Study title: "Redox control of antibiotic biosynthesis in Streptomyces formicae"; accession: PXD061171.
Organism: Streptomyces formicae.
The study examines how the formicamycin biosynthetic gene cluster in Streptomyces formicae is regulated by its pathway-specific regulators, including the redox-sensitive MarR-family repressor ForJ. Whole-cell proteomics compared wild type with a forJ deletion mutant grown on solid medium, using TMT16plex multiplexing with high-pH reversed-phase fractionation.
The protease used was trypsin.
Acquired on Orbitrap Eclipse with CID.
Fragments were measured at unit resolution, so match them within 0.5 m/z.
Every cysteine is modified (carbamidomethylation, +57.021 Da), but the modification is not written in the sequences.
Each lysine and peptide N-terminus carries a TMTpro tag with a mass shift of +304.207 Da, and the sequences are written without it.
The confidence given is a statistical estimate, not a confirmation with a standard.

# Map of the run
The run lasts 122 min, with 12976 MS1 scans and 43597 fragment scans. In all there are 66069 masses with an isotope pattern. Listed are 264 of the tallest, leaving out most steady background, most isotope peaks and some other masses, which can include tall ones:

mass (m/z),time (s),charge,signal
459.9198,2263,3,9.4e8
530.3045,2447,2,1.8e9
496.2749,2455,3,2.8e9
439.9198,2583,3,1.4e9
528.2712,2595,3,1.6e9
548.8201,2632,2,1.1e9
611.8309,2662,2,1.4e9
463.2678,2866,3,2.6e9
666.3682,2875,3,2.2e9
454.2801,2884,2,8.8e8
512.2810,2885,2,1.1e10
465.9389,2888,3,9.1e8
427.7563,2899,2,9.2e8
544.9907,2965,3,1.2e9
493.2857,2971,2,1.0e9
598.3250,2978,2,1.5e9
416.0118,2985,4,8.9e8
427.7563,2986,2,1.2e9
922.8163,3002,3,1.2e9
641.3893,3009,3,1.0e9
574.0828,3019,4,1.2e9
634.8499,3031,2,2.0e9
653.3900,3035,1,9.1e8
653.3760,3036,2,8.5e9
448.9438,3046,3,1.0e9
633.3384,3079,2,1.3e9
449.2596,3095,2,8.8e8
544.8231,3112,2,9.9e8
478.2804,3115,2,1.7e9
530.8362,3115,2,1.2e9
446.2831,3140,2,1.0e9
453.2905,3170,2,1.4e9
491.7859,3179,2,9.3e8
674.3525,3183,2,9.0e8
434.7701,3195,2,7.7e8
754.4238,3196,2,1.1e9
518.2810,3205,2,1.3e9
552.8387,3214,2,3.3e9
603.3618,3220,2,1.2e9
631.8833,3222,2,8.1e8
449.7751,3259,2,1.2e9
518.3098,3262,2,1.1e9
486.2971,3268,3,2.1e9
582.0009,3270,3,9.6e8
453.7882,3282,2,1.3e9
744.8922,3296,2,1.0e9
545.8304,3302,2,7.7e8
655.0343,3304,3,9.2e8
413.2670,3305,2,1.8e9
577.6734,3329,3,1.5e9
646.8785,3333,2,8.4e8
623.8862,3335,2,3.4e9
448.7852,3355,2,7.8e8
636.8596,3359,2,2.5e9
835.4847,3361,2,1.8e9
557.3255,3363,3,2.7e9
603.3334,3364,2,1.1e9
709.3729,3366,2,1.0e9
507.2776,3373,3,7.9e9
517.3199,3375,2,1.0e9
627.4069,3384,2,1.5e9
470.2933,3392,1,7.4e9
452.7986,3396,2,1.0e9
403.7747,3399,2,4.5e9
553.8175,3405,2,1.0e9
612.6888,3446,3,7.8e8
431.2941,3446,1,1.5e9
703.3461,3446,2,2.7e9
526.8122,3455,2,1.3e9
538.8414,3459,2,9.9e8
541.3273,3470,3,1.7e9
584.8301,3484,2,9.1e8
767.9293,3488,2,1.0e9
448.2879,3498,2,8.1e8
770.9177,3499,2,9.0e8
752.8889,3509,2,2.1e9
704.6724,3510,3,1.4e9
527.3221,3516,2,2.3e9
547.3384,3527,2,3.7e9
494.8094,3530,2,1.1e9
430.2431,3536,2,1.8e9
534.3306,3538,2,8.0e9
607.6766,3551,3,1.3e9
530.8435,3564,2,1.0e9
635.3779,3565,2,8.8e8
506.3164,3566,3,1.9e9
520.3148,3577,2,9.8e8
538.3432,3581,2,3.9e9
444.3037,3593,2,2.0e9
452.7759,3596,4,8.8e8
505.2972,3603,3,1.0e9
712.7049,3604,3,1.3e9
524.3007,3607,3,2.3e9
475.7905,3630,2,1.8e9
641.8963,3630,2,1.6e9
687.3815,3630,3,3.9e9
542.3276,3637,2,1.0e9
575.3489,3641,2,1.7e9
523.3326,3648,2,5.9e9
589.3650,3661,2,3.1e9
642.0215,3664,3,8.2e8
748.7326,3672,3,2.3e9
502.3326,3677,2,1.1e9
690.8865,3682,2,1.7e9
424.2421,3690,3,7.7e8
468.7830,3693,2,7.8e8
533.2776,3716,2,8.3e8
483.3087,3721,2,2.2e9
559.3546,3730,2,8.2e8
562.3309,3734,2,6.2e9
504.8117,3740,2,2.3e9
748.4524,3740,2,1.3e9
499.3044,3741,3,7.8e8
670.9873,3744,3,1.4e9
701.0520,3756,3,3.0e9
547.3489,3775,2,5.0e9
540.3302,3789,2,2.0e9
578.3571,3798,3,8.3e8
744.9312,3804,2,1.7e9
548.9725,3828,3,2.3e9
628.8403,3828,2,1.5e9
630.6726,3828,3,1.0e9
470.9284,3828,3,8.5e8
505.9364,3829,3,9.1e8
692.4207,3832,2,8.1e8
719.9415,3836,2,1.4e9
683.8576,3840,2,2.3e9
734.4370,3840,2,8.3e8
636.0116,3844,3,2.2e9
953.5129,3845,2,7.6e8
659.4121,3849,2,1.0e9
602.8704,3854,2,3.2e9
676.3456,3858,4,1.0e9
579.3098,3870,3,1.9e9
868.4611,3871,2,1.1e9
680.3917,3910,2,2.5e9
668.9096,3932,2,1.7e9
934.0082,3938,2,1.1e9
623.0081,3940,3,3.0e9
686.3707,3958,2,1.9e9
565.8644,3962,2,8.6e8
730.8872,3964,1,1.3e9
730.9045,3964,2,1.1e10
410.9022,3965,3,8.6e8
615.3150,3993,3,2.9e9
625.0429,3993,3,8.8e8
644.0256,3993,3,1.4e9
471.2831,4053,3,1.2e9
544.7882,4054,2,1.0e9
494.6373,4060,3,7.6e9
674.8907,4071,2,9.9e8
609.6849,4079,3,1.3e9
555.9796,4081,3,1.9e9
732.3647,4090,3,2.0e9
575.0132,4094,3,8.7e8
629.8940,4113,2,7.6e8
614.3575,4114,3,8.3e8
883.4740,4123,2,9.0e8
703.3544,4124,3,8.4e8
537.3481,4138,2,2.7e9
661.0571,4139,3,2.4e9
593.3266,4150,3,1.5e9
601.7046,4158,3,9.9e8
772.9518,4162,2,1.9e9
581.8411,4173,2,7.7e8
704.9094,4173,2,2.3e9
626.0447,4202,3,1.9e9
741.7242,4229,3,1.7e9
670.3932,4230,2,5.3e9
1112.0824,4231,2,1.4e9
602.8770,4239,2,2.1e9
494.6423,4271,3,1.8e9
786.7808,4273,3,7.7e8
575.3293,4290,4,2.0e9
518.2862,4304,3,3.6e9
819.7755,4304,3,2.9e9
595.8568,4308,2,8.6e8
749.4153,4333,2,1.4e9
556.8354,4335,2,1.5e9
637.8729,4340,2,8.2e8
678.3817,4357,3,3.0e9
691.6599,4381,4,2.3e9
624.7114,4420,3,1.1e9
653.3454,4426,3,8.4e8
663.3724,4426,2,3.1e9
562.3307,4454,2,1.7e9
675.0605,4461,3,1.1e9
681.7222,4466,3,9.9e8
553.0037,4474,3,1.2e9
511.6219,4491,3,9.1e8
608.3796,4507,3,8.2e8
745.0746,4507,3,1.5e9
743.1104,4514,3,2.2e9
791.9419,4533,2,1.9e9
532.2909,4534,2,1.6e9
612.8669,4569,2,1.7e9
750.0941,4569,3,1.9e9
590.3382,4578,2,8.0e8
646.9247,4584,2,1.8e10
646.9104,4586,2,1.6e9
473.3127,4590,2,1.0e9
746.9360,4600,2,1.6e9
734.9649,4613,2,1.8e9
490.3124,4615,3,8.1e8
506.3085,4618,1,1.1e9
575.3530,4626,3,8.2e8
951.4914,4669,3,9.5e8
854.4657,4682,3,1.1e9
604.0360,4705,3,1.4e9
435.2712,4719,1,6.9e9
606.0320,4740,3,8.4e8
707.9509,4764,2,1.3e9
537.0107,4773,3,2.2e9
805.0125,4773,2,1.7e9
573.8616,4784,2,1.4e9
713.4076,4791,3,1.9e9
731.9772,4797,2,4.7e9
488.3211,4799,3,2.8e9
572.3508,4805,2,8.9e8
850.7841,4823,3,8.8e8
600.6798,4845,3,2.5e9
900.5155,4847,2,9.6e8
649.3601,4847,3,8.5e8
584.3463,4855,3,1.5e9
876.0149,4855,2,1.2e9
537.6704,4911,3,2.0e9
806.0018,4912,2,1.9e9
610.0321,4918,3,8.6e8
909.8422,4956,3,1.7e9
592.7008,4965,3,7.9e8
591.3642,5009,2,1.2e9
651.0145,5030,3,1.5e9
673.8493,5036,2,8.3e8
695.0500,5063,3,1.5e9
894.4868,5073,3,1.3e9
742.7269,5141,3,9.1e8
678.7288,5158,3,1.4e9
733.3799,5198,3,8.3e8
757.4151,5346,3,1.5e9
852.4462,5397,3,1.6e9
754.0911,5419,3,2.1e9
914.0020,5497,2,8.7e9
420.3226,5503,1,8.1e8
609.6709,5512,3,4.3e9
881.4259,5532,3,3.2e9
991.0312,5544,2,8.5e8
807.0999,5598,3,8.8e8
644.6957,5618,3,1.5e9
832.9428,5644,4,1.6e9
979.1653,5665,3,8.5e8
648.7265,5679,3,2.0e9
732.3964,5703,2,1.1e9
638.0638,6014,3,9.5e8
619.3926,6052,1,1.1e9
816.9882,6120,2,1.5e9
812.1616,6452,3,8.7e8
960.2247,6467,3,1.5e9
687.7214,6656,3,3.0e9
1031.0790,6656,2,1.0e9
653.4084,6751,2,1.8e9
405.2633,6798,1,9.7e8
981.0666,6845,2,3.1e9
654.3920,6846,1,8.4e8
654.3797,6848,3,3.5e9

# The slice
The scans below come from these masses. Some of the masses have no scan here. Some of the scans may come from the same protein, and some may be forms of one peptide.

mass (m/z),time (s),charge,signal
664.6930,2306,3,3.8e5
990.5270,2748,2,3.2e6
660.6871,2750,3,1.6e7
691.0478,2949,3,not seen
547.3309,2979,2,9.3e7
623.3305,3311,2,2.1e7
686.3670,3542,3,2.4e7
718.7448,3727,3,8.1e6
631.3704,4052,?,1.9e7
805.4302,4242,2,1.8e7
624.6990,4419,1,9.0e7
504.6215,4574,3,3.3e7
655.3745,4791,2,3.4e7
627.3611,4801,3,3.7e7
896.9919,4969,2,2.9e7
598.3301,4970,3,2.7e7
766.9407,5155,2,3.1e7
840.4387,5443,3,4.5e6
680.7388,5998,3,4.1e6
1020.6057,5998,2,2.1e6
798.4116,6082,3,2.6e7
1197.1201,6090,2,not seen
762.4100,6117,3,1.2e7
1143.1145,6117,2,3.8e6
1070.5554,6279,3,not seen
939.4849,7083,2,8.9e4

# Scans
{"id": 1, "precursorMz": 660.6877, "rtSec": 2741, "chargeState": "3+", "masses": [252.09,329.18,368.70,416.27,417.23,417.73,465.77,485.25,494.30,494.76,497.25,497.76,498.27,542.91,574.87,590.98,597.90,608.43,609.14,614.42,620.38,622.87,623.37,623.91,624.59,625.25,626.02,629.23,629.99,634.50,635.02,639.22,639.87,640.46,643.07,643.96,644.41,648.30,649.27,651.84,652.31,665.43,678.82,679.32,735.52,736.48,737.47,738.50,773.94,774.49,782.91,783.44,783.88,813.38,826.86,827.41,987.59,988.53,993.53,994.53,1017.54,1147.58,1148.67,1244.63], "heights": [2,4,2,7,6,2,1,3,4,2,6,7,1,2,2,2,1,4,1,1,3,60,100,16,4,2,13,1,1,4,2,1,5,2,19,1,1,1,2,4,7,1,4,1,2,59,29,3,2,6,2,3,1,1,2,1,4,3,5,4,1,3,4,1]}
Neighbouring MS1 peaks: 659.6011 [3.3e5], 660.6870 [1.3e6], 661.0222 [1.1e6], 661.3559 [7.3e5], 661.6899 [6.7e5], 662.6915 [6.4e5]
Best match: TSTAAPPGPPGGPTASPGR
How sure: fairly confident
Protein: Circadian input-output histidine kinase CikA (KY5_2675, A0A291Q895)
Fragment ions: 622.87 [y14++] | 736.48 [b5] | 737.47 [b5 isotope] | 416.27 [y4] | 497.76 [y11++] | 993.53 [y11] | 987.59 [b8] | 994.53 [y11 isotope] | 329.18 [y3] | 1147.58 [y13] | 988.53 [b8 isotope] | 773.94 [b15-H2O++] | 782.91 [b15++] | 735.52 [y17-H2O++] | 1244.63 [y14]

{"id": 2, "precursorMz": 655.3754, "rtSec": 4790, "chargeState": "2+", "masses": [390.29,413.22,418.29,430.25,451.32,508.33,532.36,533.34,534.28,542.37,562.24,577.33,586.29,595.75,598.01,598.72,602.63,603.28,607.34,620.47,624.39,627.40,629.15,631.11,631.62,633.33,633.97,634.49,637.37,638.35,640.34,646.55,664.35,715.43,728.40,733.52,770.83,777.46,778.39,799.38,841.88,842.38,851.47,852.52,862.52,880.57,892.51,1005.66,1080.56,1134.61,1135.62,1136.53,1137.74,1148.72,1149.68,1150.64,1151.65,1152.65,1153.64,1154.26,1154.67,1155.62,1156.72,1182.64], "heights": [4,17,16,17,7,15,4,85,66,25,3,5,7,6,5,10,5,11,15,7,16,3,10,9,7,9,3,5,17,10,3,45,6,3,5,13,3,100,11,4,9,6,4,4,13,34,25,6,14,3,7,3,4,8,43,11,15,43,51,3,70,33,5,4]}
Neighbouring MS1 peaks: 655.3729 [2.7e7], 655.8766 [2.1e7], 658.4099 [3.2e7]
Best match: LDLSFPGTR
How sure: confident
Protein: Uncharacterized protein (KY5_1985, A0A291Q687)
Fragment ions: 777.46 [y7] | 533.34 [b2] | 646.55 [parent-H2O++] | 880.57 [b5] | 892.51 [y8] | 413.22 [y4-NH3] | 430.25 [y4] | 418.29 [b1] | 862.52 [b5-H2O] | 733.52 [b4] | 778.39 [y7 isotope] | 1135.62 [b8] | 664.35 [y6] | 577.33 [y5] | 852.52 [a5] | 390.29 [a1] | 715.43 [b4-H2O] | 1136.53 [b8 isotope]

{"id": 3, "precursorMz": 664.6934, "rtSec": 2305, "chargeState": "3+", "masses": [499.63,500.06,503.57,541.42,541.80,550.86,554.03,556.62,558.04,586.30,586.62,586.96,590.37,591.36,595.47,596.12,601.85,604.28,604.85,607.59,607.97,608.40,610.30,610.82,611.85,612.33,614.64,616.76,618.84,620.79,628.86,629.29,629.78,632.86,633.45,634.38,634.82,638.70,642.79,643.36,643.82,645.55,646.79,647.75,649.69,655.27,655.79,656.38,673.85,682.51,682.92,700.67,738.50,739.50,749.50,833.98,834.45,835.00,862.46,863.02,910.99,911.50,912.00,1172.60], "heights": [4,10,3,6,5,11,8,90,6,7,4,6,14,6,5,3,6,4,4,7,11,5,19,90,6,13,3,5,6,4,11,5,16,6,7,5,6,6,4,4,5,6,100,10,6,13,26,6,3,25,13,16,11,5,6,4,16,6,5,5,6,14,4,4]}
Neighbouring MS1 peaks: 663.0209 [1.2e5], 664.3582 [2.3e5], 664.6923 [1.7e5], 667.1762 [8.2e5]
Best match: unknown

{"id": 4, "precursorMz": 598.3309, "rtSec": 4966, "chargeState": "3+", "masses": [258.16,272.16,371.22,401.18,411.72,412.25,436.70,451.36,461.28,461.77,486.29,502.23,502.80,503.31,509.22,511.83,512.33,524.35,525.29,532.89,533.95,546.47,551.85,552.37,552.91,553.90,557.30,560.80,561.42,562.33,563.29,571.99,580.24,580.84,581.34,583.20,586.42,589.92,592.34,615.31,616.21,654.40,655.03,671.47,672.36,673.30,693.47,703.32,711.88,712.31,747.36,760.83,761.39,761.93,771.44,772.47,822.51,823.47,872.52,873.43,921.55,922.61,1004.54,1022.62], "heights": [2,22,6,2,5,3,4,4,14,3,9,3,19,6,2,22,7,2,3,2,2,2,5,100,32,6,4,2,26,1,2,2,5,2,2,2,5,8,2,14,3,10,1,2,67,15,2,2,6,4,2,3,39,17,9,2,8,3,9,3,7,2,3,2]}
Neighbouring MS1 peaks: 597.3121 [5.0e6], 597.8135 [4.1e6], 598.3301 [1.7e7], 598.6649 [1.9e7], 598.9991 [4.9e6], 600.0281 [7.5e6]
Best match: GLAFEVTVGEDVPR
How sure: confident
Protein: Circadian input-output histidine kinase CikA (KY5_2675, A0A291Q895)
Fragment ions: 552.37 [b8-H2O++] | 672.36 [y6] | 761.39 [b12++] | 561.42 [b8++] | 511.83 [b7++] | 272.16 [y2] | 502.80 [b7-H2O++] | 673.30 [y6 isotope] | 615.31 [y5] | 461.28 [b6++] | 654.40 [b10++ or y6-H2O] | 771.44 [y7] | 486.29 [y4] | 872.52 [y8] | 589.92 [b9++] | 822.51 [b5] | 921.55 [b6] | 371.22 [y3] | 711.88 [b11++] | 436.70 [y8++] | 873.43 [y8 isotope] | 823.47 [b5 isotope] | 616.21 [y5 isotope] | 922.61 [b6 isotope] | 1022.62 [b7] | 772.47 [y7 isotope]

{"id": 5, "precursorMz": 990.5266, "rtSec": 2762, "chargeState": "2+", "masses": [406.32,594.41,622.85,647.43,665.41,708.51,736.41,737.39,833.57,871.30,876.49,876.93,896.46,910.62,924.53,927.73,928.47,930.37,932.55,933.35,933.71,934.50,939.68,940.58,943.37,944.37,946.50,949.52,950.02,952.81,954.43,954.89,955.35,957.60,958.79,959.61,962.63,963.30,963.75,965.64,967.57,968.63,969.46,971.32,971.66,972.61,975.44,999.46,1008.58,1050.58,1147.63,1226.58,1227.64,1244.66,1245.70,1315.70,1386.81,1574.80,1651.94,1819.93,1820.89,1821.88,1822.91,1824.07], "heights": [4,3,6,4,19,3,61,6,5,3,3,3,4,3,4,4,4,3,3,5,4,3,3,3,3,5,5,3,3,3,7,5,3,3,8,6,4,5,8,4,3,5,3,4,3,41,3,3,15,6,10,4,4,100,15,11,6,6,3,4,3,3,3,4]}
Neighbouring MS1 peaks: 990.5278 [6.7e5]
The same neutral mass as scan 1, at another charge and at about the same time. Recurring here: that scan's b5, y13, y14 and y14++.
Best match: TSTAAPPGPPGGPTASPGR
How sure: fairly confident
Protein: Circadian input-output histidine kinase CikA (KY5_2675, A0A291Q895)
Fragment ions: 1244.66 [y14] | 736.41 [b5] | 665.41 [b4] | 1245.70 [y14 isotope] | 1315.70 [y15] | 1147.63 [y13] | 1050.58 [y12] | 737.39 [b5 isotope] | 1386.81 [y16] | 1574.80 [y18] | 622.85 [y14++] | 833.57 [b6] | 647.43 [b4-H2O] | 896.46 [y10] | 1227.64 [y14-NH3] | 406.32 [b1] | 1226.58 [y14-H2O] | 708.51 [a5] | 1651.94 [b16] | 975.44 [y11-H2O] | 594.41 [b3]

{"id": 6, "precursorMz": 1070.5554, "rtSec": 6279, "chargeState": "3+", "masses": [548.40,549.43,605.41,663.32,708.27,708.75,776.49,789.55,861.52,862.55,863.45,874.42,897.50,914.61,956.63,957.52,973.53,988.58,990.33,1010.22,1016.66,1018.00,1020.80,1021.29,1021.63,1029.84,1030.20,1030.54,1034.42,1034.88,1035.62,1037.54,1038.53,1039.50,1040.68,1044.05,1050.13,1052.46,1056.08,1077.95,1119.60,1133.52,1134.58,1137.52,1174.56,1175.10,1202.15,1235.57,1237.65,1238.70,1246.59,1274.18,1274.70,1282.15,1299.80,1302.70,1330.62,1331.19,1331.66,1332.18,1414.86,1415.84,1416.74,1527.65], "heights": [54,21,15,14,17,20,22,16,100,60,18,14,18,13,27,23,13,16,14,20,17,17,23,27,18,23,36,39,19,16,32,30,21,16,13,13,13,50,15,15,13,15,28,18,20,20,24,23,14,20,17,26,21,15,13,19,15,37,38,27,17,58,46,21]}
Best match: DTGIGIPSEQLPVIFEAFQQADGTTNR as its M+1 isotope
How sure: fairly confident
Protein: Circadian input-output histidine kinase CikA (KY5_2675, A0A291Q895)
Fragment ions: 861.52 [b6] | 1415.84 [b11] | 548.40 [y5] | 1416.74 [b11 isotope] | 1331.66 [b22++] | 549.43 [y5 isotope] | 1302.70 [b10] | 897.50 [y16++] | 1137.52 [y10] | 1018.00 [y18++] | 663.32 [y6] | 1119.60 [y10-H2O] | 973.53 [y9-NH3]

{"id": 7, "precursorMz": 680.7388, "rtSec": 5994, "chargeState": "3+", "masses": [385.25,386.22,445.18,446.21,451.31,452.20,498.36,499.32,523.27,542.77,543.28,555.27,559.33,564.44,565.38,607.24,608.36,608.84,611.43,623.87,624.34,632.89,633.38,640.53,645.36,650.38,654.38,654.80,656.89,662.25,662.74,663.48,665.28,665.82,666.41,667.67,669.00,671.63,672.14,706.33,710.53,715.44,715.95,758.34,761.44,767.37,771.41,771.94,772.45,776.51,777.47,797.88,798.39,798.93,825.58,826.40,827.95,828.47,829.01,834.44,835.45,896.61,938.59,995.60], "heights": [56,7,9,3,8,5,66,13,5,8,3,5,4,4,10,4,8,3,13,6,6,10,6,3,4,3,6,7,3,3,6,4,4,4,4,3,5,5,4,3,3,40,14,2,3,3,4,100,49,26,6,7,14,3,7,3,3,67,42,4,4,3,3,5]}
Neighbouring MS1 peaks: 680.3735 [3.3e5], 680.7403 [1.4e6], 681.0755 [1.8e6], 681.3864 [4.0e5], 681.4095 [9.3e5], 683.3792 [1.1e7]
Best match: IDATAPATGLDVLLPLR
How sure: confident
Protein: Siderophore biosynthesis non-ribosomal peptide synthetase modules, Bacillibactin synthetase component F (KY5_0912, A0A291Q2E3)
Fragment ions: 771.94 [b13++] | 828.47 [b14++] | 498.36 [y4] | 385.25 [y3] | 715.44 [b12++] | 776.51 [b5] | 611.43 [y5] | 499.32 [y4 isotope] | 632.89 [y12++] | 542.77 [b9-H2O++] | 386.22 [y3 isotope] | 825.58 [y7] | 777.47 [b5 isotope] | 995.60 [y9] | 710.53 [y6] | 826.40 [y7 isotope] | 938.59 [y8]

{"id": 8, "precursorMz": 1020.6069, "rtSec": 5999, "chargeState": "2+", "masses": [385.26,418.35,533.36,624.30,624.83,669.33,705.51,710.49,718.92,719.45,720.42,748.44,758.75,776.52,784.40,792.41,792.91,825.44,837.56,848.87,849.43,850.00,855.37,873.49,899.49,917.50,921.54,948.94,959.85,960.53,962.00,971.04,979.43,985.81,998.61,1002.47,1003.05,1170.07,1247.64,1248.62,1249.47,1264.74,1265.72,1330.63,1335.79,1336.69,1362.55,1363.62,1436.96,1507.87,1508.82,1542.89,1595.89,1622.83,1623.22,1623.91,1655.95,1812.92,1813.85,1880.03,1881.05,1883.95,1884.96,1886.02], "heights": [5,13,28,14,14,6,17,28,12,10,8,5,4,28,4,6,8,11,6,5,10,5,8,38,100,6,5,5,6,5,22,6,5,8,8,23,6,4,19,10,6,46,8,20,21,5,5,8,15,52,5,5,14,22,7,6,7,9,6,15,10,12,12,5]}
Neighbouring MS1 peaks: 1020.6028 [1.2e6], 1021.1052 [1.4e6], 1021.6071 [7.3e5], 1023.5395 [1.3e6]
The same neutral mass as scan 7, at another charge and at about the same time. Shared peaks include that scan's b5, y3, y6 and y7.
Best match: IDATAPATGLDVLLPLR
How sure: confident
Protein: Siderophore biosynthesis non-ribosomal peptide synthetase modules, Bacillibactin synthetase component F (KY5_0912, A0A291Q2E3)
Fragment ions: 1507.87 [y15] | 1264.74 [y12] | 873.49 [b6] | 710.49 [y6] | 776.52 [b5] | 533.36 [b2] | 1622.83 [y16] | 1335.79 [y13] | 1330.63 [b11] | 1247.64 [y12-NH3] | 705.51 [b4] | 1436.96 [y14] | 418.35 [b1] | 718.92 [y14++] | 825.44 [y7] | 1248.62 [y12-NH3 isotope] | 855.37 [b6-H2O] | 1265.72 [y12 isotope] | 1655.95 [b14] | 1508.82 [y15 isotope] | 385.26 [y3] | 748.44 [a5] | 1336.69 [y13 isotope] | 921.54 [y8-NH3] | 1542.89 [b13]

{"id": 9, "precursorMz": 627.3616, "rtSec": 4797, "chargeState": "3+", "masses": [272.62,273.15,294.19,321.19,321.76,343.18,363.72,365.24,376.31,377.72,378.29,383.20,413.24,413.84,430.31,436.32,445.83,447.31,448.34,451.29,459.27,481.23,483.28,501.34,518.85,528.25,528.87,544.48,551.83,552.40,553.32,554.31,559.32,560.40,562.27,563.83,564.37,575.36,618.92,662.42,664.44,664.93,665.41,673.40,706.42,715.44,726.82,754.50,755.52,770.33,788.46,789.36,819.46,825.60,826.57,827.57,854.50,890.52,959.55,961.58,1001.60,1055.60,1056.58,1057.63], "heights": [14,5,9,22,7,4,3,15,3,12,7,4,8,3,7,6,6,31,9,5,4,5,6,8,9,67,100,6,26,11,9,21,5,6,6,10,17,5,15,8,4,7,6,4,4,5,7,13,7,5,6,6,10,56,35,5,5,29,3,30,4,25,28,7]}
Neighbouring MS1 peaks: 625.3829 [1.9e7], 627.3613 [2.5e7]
Best match: AAPPLAPGLDITHFR
How sure: confident
Protein: Siderophore biosynthesis non-ribosomal peptide synthetase modules, Bacillibactin synthetase component F (KY5_0912, A0A291Q2E3)
Fragment ions: 528.25 [y9++] | 825.60 [b6] | 826.57 [b6 isotope] | 447.31 [b2] | 961.58 [b8-H2O] | 1055.60 [y9] | 321.19 [b4++] | 754.50 [b5] | 377.72 [b5++] | 563.83 [y10++] | 448.34 [b2 isotope] | 755.52 [b5 isotope] | 788.46 [y6] | 544.48 [b3] | 560.40 [y4] | 451.29 [y7++] | 459.27 [y3] | 673.40 [y5] | 376.31 [b1]

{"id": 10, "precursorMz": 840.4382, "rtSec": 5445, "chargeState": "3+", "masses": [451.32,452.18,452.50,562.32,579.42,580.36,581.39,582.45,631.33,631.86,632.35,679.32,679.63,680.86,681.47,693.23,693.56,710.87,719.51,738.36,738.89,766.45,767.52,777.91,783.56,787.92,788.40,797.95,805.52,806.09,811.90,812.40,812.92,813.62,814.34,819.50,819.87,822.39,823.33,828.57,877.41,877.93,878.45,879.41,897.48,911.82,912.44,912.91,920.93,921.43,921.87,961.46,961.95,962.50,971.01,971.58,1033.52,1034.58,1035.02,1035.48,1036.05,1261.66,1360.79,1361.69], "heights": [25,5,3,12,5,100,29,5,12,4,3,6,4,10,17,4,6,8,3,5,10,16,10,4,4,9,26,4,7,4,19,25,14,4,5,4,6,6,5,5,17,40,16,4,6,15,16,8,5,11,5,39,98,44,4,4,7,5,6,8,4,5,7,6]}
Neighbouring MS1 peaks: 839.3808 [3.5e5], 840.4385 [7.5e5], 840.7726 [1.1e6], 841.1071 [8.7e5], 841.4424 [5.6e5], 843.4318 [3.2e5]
Best match: VCEPGSVEVVDFMSVEK
How sure: confident
Protein: Anthranilate synthase component 1 (trpE, A0A291Q6D3)
Fragment ions: 580.36 [y2] | 961.95 [b15-H2O++] | 581.39 [y2 isotope] | 812.40 [b12++] | 451.32 [y1] | 877.41 [b13++] | 766.45 [y4] | 562.32 [y2-H2O] | 631.33 [b9++] | 921.43 [b14++] | 680.86 [b10++] | 767.52 [y4 isotope] | 1360.79 [b10] | 1033.52 [b7] | 1361.69 [b10 isotope] | 897.48 [y5] | 1035.02 [b16++] | 1034.58 [b7 isotope] | 452.18 [y1 isotope] | 1261.66 [b9] | 738.36 [b11++] | 693.23 [b3]

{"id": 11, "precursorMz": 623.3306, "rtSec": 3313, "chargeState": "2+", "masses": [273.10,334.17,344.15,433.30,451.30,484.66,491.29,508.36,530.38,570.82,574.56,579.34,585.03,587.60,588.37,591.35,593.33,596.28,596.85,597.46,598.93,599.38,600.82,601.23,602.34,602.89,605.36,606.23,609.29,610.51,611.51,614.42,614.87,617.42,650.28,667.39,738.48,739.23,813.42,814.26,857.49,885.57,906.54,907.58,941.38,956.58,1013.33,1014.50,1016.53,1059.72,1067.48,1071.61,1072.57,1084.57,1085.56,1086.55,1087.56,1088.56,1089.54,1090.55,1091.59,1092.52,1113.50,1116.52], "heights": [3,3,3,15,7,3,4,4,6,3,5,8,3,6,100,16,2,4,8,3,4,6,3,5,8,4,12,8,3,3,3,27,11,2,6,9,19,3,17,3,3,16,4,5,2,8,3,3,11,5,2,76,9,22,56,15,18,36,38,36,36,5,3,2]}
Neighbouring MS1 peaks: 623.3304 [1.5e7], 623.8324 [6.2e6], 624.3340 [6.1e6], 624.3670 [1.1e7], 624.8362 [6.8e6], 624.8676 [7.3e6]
Best match: QYAAFADR
How sure: confident
Protein: Putative reductase (KY5_0353, A0A291Q0V5)
Fragment ions: 1071.61 [b7] | 614.42 [parent-H2O++] | 738.48 [b4] | 813.42 [y7] | 885.57 [b5] | 433.30 [b1] | 1072.57 [b7 isotope] | 667.39 [b3] | 956.58 [b6] | 579.34 [y5 or b2-NH3] | 491.29 [y4-NH3] | 508.36 [y4] | 596.28 [b2] | 814.26 [y7 isotope] | 344.15 [y3-NH3] | 273.10 [y2-NH3] | 857.49 [a5]

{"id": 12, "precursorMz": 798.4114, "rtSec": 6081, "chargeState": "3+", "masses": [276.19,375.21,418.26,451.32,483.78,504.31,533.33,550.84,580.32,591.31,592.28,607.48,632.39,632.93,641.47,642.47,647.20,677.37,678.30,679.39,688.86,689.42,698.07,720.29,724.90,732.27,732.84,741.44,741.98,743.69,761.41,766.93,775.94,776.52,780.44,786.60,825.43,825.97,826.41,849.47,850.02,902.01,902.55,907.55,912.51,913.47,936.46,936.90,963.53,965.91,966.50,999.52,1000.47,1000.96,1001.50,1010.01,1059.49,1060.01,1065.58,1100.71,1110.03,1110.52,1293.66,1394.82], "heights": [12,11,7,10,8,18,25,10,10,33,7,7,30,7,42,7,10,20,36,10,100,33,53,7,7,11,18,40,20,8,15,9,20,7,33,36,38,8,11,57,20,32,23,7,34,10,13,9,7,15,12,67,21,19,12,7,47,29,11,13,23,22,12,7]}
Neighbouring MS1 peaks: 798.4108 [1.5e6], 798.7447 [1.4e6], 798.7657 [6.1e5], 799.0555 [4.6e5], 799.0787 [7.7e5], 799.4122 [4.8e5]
Best match: TTINTMVDTLSSFSSEVTR
How sure: confident
Protein: Circadian input-output histidine kinase CikA (KY5_2675, A0A291Q895)
Fragment ions: 688.86 [b10-H2O++] | 999.52 [y9] | 849.47 [b13-H2O++] | 698.07 [b10++] | 1059.49 [b17++] | 641.47 [b9++] | 741.44 [b11++] | 825.43 [y7] | 678.30 [y6] | 912.51 [y8] | 591.31 [y5] | 902.01 [b14++] | 632.39 [b9-H2O++] | 533.33 [b7++] | 1110.03 [b18++] | 1000.47 [y9 isotope] | 775.94 [b12-H2O++] | 1000.96 [b16-H2O++] | 504.31 [y4] | 936.46 [b15-H2O++] | 966.50 [b6] | 276.19 [y2] | 375.21 [y3] | 1065.58 [b7] | 913.47 [y8 isotope] | 679.39 [y6 isotope] | 483.78 [b6++] | 1394.82 [b10] | 607.48 [y11++] | 592.28 [y5 isotope] | 418.26 [b5++] | 1010.01 [b16++]

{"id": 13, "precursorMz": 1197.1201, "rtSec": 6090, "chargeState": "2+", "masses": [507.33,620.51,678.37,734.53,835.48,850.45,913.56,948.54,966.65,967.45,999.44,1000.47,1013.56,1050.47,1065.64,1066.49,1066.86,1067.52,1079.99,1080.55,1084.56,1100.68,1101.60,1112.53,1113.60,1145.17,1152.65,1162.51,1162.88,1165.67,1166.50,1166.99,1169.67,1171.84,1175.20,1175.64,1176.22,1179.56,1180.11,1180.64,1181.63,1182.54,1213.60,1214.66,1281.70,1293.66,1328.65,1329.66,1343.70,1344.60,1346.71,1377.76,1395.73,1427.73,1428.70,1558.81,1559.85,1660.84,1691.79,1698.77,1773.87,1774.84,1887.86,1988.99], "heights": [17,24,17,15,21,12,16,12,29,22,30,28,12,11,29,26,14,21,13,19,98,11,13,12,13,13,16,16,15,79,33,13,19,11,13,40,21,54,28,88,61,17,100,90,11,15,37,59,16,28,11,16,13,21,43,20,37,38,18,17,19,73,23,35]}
Same neutral mass as scan 12, in a different charge state and at about the same time. Shared peaks include that scan's b6, b7, y6 and y9.
Best match: TTINTMVDTLSSFSSEVTR
How sure: fairly confident
Protein: Circadian input-output histidine kinase CikA (KY5_2675, A0A291Q895)
Fragment ions: 1213.60 [y11] | 1214.66 [y11 isotope] | 1180.64 [b8] | 1181.63 [b8 isotope] | 1328.65 [y12] | 999.44 [y9] | 1065.64 [b7] | 966.65 [b6] | 620.51 [b3] | 835.48 [b5] | 1427.73 [y13] | 1558.81 [y14] | 1773.87 [y16] | 507.33 [b2] | 678.37 [y6] | 1377.76 [b10-NH3] | 1152.65 [a8] | 734.53 [b4] | 1112.53 [y10] | 948.54 [b6-H2O] | 1281.70 [b9]

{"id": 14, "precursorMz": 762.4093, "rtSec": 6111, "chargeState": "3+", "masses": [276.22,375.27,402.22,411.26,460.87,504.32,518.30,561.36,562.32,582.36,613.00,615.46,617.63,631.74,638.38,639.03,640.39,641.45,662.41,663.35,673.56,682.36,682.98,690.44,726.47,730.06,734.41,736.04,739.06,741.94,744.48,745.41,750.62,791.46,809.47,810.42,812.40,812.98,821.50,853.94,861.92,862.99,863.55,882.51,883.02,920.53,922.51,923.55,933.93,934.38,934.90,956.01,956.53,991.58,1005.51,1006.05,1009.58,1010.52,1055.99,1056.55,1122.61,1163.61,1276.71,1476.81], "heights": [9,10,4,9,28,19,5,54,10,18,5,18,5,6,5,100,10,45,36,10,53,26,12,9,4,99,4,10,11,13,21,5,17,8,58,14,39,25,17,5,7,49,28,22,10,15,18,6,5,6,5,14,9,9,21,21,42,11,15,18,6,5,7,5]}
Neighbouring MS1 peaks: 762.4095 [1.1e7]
Best match: AVNTMVDQLSLFTGEVTR
How sure: confident
Protein: Circadian input-output histidine kinase CikA (KY5_2675, A0A291Q895)
Fragment ions: 639.03 [b9++] | 730.06 [b11-H2O++] | 809.47 [y7] | 561.36 [y5] | 673.56 [b10-H2O++] | 862.99 [b13++] | 1009.58 [y9] | 812.40 [b12++] | 662.41 [y6] | 460.87 [b6++] | 682.36 [b10++] | 882.51 [b14-H2O++] | 1005.51 [b16++] | 504.32 [y4] | 582.36 [b8++] | 922.51 [y8] | 1056.55 [b17++] | 821.50 [b5] | 920.53 [b6] | 810.42 [y7 isotope] | 1010.52 [y9 isotope] | 739.06 [b11++] | 375.27 [y3] | 562.32 [y5 isotope] | 663.35 [y6 isotope] | 991.58 [y9-H2O] | 690.44 [b4] | 411.26 [b5++] | 276.22 [y2] | 791.46 [y7-H2O] | 1276.71 [b9] | 1122.61 [y10] | 923.55 [y8 isotope] | 853.94 [b13-H2O++] | 518.30 [b7++] | 1163.61 [b8] | 1476.81 [b11]

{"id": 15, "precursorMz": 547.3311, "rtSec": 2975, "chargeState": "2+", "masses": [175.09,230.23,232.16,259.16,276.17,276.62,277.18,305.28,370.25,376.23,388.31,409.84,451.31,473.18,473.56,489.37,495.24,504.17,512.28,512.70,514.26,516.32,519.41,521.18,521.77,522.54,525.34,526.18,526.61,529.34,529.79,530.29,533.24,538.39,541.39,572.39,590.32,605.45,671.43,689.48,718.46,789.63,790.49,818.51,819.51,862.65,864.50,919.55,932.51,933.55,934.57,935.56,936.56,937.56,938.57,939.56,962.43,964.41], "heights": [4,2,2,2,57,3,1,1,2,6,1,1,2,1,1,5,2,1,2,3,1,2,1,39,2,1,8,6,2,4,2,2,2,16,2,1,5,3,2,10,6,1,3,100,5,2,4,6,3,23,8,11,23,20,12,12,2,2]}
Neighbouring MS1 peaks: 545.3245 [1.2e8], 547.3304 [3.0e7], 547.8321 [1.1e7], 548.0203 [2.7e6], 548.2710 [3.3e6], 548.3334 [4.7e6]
Best match: AITVETR
How sure: confident
Protein: Circadian input-output histidine kinase CikA (KY5_2675, A0A291Q895)
Fragment ions: 818.51 [b5] | 276.17 [y2] | 538.39 [parent-H2O++] | 689.48 [b4] | 919.55 [b6] | 718.46 [y6] | 376.23 [b1] | 489.37 [b2] | 819.51 [b5 isotope] | 590.32 [b3] | 175.09 [y1] | 605.45 [y5] | 790.49 [a5] | 259.16 [y2-NH3]

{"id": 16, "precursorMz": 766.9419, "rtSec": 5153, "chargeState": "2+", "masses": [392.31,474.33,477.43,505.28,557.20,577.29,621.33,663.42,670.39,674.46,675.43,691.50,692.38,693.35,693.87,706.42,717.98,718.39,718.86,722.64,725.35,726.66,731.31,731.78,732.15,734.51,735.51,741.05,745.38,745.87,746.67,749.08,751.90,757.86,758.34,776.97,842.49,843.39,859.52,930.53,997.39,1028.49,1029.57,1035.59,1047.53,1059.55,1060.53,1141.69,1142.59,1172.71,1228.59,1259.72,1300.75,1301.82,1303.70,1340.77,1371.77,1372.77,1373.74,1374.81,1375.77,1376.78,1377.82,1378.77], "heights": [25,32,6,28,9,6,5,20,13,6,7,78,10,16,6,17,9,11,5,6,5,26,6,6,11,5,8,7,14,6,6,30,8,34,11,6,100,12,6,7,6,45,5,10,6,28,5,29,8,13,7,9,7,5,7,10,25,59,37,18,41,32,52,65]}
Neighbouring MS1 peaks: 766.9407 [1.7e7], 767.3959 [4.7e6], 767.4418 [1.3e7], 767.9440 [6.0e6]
Best match: SLWPAAELSVR
How sure: confident
Protein: MBL fold metallo-hydrolase (J4032_02175, A0ABY3WD35)
Fragment ions: 842.49 [y8] | 691.50 [b3] | 1028.49 [y9] | 757.86 [parent-H2O++] | 474.33 [y4] | 1141.69 [y10] | 1059.55 [b7] | 505.28 [b2] | 392.31 [b1] | 663.42 [a3] | 745.38 [y7] | 1172.71 [b8] | 843.39 [y8 isotope] | 1340.77 [b10-H2O] | 692.38 [b3 isotope] | 1259.72 [b9] | 1142.59 [y10 isotope] | 930.53 [b6] | 859.52 [b5] | 674.46 [y6] | 477.43 [a2] | 1029.57 [y9 isotope] | 1060.53 [b7 isotope]

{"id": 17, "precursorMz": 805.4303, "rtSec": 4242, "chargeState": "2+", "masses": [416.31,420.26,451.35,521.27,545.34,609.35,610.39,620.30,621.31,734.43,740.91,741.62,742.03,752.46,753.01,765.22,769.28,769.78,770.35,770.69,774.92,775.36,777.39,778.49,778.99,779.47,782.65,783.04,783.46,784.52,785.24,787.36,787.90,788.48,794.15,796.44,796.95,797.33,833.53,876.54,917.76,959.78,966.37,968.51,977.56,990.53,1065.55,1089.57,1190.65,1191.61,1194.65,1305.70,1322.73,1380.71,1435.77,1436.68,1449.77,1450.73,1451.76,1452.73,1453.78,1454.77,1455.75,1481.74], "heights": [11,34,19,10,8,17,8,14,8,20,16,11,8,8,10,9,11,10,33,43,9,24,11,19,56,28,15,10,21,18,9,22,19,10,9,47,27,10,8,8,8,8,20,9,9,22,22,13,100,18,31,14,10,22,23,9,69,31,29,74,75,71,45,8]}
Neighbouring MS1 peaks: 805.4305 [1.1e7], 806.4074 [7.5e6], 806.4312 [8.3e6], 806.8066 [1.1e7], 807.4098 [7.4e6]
Best match: DTVNTMVEQLR
How sure: confident
Protein: Circadian input-output histidine kinase CikA (KY5_2675, A0A291Q895)
Fragment ions: 1190.65 [y10] | 796.44 [parent-H2O++] | 420.26 [b1] | 1194.65 [b8] | 775.36 [y6] | 1435.77 [b10] | 1065.55 [b7] | 990.53 [y8] | 966.37 [b6] | 734.43 [b4] | 1191.61 [y10 isotope] | 620.30 [b3] | 1305.70 [b9-NH3] | 1089.57 [y9] | 416.31 [y3] | 521.27 [b2] | 1322.73 [b9] | 1436.68 [b10 isotope] | 545.34 [y4] | 876.54 [y7] | 621.31 [b3 isotope]

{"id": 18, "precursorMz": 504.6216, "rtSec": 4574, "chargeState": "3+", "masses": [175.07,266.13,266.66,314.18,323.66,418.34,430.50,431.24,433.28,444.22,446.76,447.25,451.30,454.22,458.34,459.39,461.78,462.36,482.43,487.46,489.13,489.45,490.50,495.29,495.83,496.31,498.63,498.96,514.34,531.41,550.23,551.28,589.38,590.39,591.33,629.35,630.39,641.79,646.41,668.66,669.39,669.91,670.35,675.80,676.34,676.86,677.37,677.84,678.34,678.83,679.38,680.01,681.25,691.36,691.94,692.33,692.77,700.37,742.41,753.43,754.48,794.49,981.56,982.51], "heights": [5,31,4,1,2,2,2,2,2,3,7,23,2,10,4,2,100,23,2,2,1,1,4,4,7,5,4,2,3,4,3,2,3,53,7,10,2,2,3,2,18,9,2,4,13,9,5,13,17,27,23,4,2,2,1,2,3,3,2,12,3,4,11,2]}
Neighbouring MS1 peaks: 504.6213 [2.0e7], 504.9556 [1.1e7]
Best match: LGDYLDSLRR
How sure: confident
Protein: MBL fold metallo-hydrolase (J4032_02175, A0ABY3WD35)
Fragment ions: 461.78 [y7++] | 590.39 [b3] | 266.13 [y4++] | 447.25 [a2] | 669.39 [b9++] | 753.43 [b4] | 981.56 [b6] | 629.35 [y5-NH3] | 175.07 [y1] | 531.41 [y4] | 514.34 [y4-NH3] | 444.22 [y3] | 754.48 [b4 isotope] | 646.41 [y5] | 982.51 [b6 isotope] | 418.34 [b1] | 630.39 [y5-NH3 isotope] | 323.66 [y5++]

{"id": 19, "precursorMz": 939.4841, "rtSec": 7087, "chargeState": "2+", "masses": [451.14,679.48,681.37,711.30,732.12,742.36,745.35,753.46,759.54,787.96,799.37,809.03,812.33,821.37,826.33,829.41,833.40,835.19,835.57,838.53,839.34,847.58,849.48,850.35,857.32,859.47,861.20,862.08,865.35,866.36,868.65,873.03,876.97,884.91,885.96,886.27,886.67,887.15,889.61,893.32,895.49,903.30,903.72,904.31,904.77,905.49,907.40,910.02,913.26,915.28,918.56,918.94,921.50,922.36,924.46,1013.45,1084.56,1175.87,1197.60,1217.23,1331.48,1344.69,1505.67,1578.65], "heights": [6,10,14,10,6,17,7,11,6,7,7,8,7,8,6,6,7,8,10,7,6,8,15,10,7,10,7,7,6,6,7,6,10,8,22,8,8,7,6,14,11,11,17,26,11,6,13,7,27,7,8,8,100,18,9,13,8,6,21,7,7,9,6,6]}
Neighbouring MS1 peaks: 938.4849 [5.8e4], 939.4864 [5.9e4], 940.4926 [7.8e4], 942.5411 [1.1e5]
Best match: no peptide assigned

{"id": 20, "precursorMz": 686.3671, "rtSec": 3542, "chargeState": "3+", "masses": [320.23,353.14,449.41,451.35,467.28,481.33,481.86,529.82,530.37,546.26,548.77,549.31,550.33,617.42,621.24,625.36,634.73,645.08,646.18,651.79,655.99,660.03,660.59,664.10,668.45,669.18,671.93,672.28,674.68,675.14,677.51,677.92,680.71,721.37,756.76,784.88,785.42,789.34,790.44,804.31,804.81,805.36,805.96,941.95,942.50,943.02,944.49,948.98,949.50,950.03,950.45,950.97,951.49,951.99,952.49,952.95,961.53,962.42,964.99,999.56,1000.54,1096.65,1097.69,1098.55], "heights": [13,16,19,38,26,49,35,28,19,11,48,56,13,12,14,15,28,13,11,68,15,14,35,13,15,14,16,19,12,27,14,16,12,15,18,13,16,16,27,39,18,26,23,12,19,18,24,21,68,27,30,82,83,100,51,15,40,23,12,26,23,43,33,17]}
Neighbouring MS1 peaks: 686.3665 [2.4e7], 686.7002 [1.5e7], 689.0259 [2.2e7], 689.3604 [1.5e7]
Best match: RDEQQPPLTAAGWAGR
How sure: confident
Protein: Uncharacterized protein (KY5_1985, A0A291Q687)
Fragment ions: 481.33 [b5++] | 548.77 [y11++] | 1096.65 [y11] | 961.53 [b5] | 1097.69 [y11 isotope] | 634.73 [b8++] | 529.82 [b6++] | 999.56 [y10] | 944.49 [b5-NH3] | 962.42 [b5 isotope] | 756.76 [b11++] | 789.34 [y8] | 784.88 [b12++] | 941.95 [b15++] | 617.42 [y6] | 680.71 [parent-H2O+++] | 546.26 [y5]

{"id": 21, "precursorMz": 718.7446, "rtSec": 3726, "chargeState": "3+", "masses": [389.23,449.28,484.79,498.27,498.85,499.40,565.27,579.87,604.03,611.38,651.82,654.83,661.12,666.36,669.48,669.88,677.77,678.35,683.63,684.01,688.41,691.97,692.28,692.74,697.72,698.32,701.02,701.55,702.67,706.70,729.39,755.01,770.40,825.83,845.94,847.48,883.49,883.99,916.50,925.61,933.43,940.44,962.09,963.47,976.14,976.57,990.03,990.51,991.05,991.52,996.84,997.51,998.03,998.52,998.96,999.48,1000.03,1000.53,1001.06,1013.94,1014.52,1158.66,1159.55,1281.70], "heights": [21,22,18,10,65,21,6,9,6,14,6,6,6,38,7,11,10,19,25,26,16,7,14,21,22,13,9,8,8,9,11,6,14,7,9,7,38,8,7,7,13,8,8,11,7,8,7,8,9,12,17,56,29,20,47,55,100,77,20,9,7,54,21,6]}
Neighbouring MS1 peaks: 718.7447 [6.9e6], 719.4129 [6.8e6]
Best match: CKVPQGSTLADTLR
How sure: confident
Protein: Exoenzymes regulatory protein AepA (KY5_6450c, A0A291QIT0)
Fragment ions: 498.85 [b3++] | 1158.66 [y11] | 883.49 [b11++] | 683.63 [b7++] | 449.28 [b2++] | 389.23 [y3] | 1159.55 [y11 isotope] | 688.41 [y6] | 611.38 [b5++] | 933.43 [y9] | 579.87 [y11++] | 845.94 [y13++] | 991.05 [b13++] | 916.50 [y9-NH3]

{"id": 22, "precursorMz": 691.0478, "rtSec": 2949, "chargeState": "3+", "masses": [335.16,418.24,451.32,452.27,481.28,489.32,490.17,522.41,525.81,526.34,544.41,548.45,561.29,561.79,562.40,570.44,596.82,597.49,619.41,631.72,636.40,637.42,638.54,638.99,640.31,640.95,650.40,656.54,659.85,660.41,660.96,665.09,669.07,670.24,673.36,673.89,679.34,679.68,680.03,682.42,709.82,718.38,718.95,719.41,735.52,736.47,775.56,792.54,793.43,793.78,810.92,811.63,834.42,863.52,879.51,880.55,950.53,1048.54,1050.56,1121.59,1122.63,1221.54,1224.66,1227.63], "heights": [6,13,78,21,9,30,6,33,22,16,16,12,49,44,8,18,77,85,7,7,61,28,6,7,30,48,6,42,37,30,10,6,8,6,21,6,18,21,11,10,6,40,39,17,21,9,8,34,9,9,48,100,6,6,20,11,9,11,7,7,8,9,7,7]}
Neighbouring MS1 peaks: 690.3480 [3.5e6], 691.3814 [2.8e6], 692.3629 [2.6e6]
Best match: ATGASESAAAASGVNAK
How sure: confident
Protein: Deoxyribose-specific ABC transporter, permease protein (KY5_5020, A0A291QEP7)
Fragment ions: 451.32 [y1] | 596.82 [b11++] | 636.40 [y3] | 561.29 [b10++] | 810.92 [b16++] | 718.38 [b14++] | 659.85 [b13-H2O++] | 792.54 [y5] | 522.41 [y2] | 640.31 [b12++] | 637.42 [y3 isotope] | 525.81 [b9++] | 735.52 [y4] | 452.27 [y1 isotope] | 879.51 [y6] | 880.55 [y6 isotope] | 793.43 [y5 isotope] | 736.47 [y4 isotope] | 950.53 [y7] | 481.28 [b8-H2O++] | 775.56 [b15++] | 669.07 [b13++] | 1050.56 [b9] | 619.41 [y3-NH3] | 1121.59 [b10]

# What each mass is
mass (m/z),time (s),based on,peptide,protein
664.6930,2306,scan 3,unknown,-
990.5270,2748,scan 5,TSTAAPPGPPGGPTASPGR,Circadian input-output histidine kinase CikA (A0A291Q895)
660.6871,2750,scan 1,TSTAAPPGPPGGPTASPGR,Circadian input-output histidine kinase CikA (A0A291Q895)
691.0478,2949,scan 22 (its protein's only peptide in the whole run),ATGASESAAAASGVNAK,"Deoxyribose-specific ABC transporter, permease protein (A0A291QEP7) (rests on one peptide)"
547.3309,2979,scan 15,AITVETR,Circadian input-output histidine kinase CikA (A0A291Q895)
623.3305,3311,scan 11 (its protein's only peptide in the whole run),QYAAFADR,Putative reductase (A0A291Q0V5) (rests on one peptide)
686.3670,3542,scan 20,RDEQQPPLTAAGWAGR,Uncharacterized protein (A0A291Q687)
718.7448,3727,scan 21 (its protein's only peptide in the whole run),CKVPQGSTLADTLR,Exoenzymes regulatory protein AepA (A0A291QIT0) (rests on one peptide)
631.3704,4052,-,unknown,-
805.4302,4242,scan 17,DTVNTMVEQLR,Circadian input-output histidine kinase CikA (A0A291Q895)
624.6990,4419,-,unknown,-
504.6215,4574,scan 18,LGDYLDSLRR,MBL fold metallo-hydrolase (A0ABY3WD35)
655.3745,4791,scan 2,LDLSFPGTR,Uncharacterized protein (A0A291Q687)
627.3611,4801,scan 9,AAPPLAPGLDITHFR,"Siderophore biosynthesis non-ribosomal peptide synthetase modules, Bacillibactin synthetase component F (A0A291Q2E3)"
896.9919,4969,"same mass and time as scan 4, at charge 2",GLAFEVTVGEDVPR,Circadian input-output histidine kinase CikA (A0A291Q895)
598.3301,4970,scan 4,GLAFEVTVGEDVPR,Circadian input-output histidine kinase CikA (A0A291Q895)
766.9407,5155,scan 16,SLWPAAELSVR,MBL fold metallo-hydrolase (A0ABY3WD35)
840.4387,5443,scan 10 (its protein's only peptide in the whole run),VCEPGSVEVVDFMSVEK,trpE (rests on one peptide)
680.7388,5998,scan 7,IDATAPATGLDVLLPLR,"Siderophore biosynthesis non-ribosomal peptide synthetase modules, Bacillibactin synthetase component F (A0A291Q2E3)"
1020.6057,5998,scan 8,IDATAPATGLDVLLPLR,"Siderophore biosynthesis non-ribosomal peptide synthetase modules, Bacillibactin synthetase component F (A0A291Q2E3)"
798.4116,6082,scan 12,TTINTMVDTLSSFSSEVTR,Circadian input-output histidine kinase CikA (A0A291Q895)
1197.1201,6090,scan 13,TTINTMVDTLSSFSSEVTR,Circadian input-output histidine kinase CikA (A0A291Q895)
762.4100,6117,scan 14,AVNTMVDQLSLFTGEVTR,Circadian input-output histidine kinase CikA (A0A291Q895)
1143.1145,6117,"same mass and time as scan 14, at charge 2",AVNTMVDQLSLFTGEVTR,Circadian input-output histidine kinase CikA (A0A291Q895)
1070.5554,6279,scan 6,DTGIGIPSEQLPVIFEAFQQADGTTNR as its M+1 isotope,Circadian input-output histidine kinase CikA (A0A291Q895)
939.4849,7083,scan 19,unknown,-

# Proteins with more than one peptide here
- Scans 1, 4, 5, 6, 12, 13, 14, 15 and 17: 7 peptides of Circadian input-output histidine kinase CikA (KY5_2675, A0A291Q895). These scans cover residues 23-41, 186-203, 553-563, 645-663, 723-729, 1072-1085 and 1143-1169 of its 1427 residues.
- Scans 2 and 20: 2 peptides of Uncharacterized protein (KY5_1985, A0A291Q687). These scans cover residues 128-136 and 214-229 of its 298 residues.
- Scans 7, 8 and 9: 2 peptides of Siderophore biosynthesis non-ribosomal peptide synthetase modules, Bacillibactin synthetase component F (KY5_0912, A0A291Q2E3). These scans cover residues 1044-1060 and 1224-1238 of its 1294 residues.
- Scans 16 and 18: 2 peptides of MBL fold metallo-hydrolase (J4032_02175, A0ABY3WD35). These scans cover residues 178-187 and 254-264 of its 276 residues.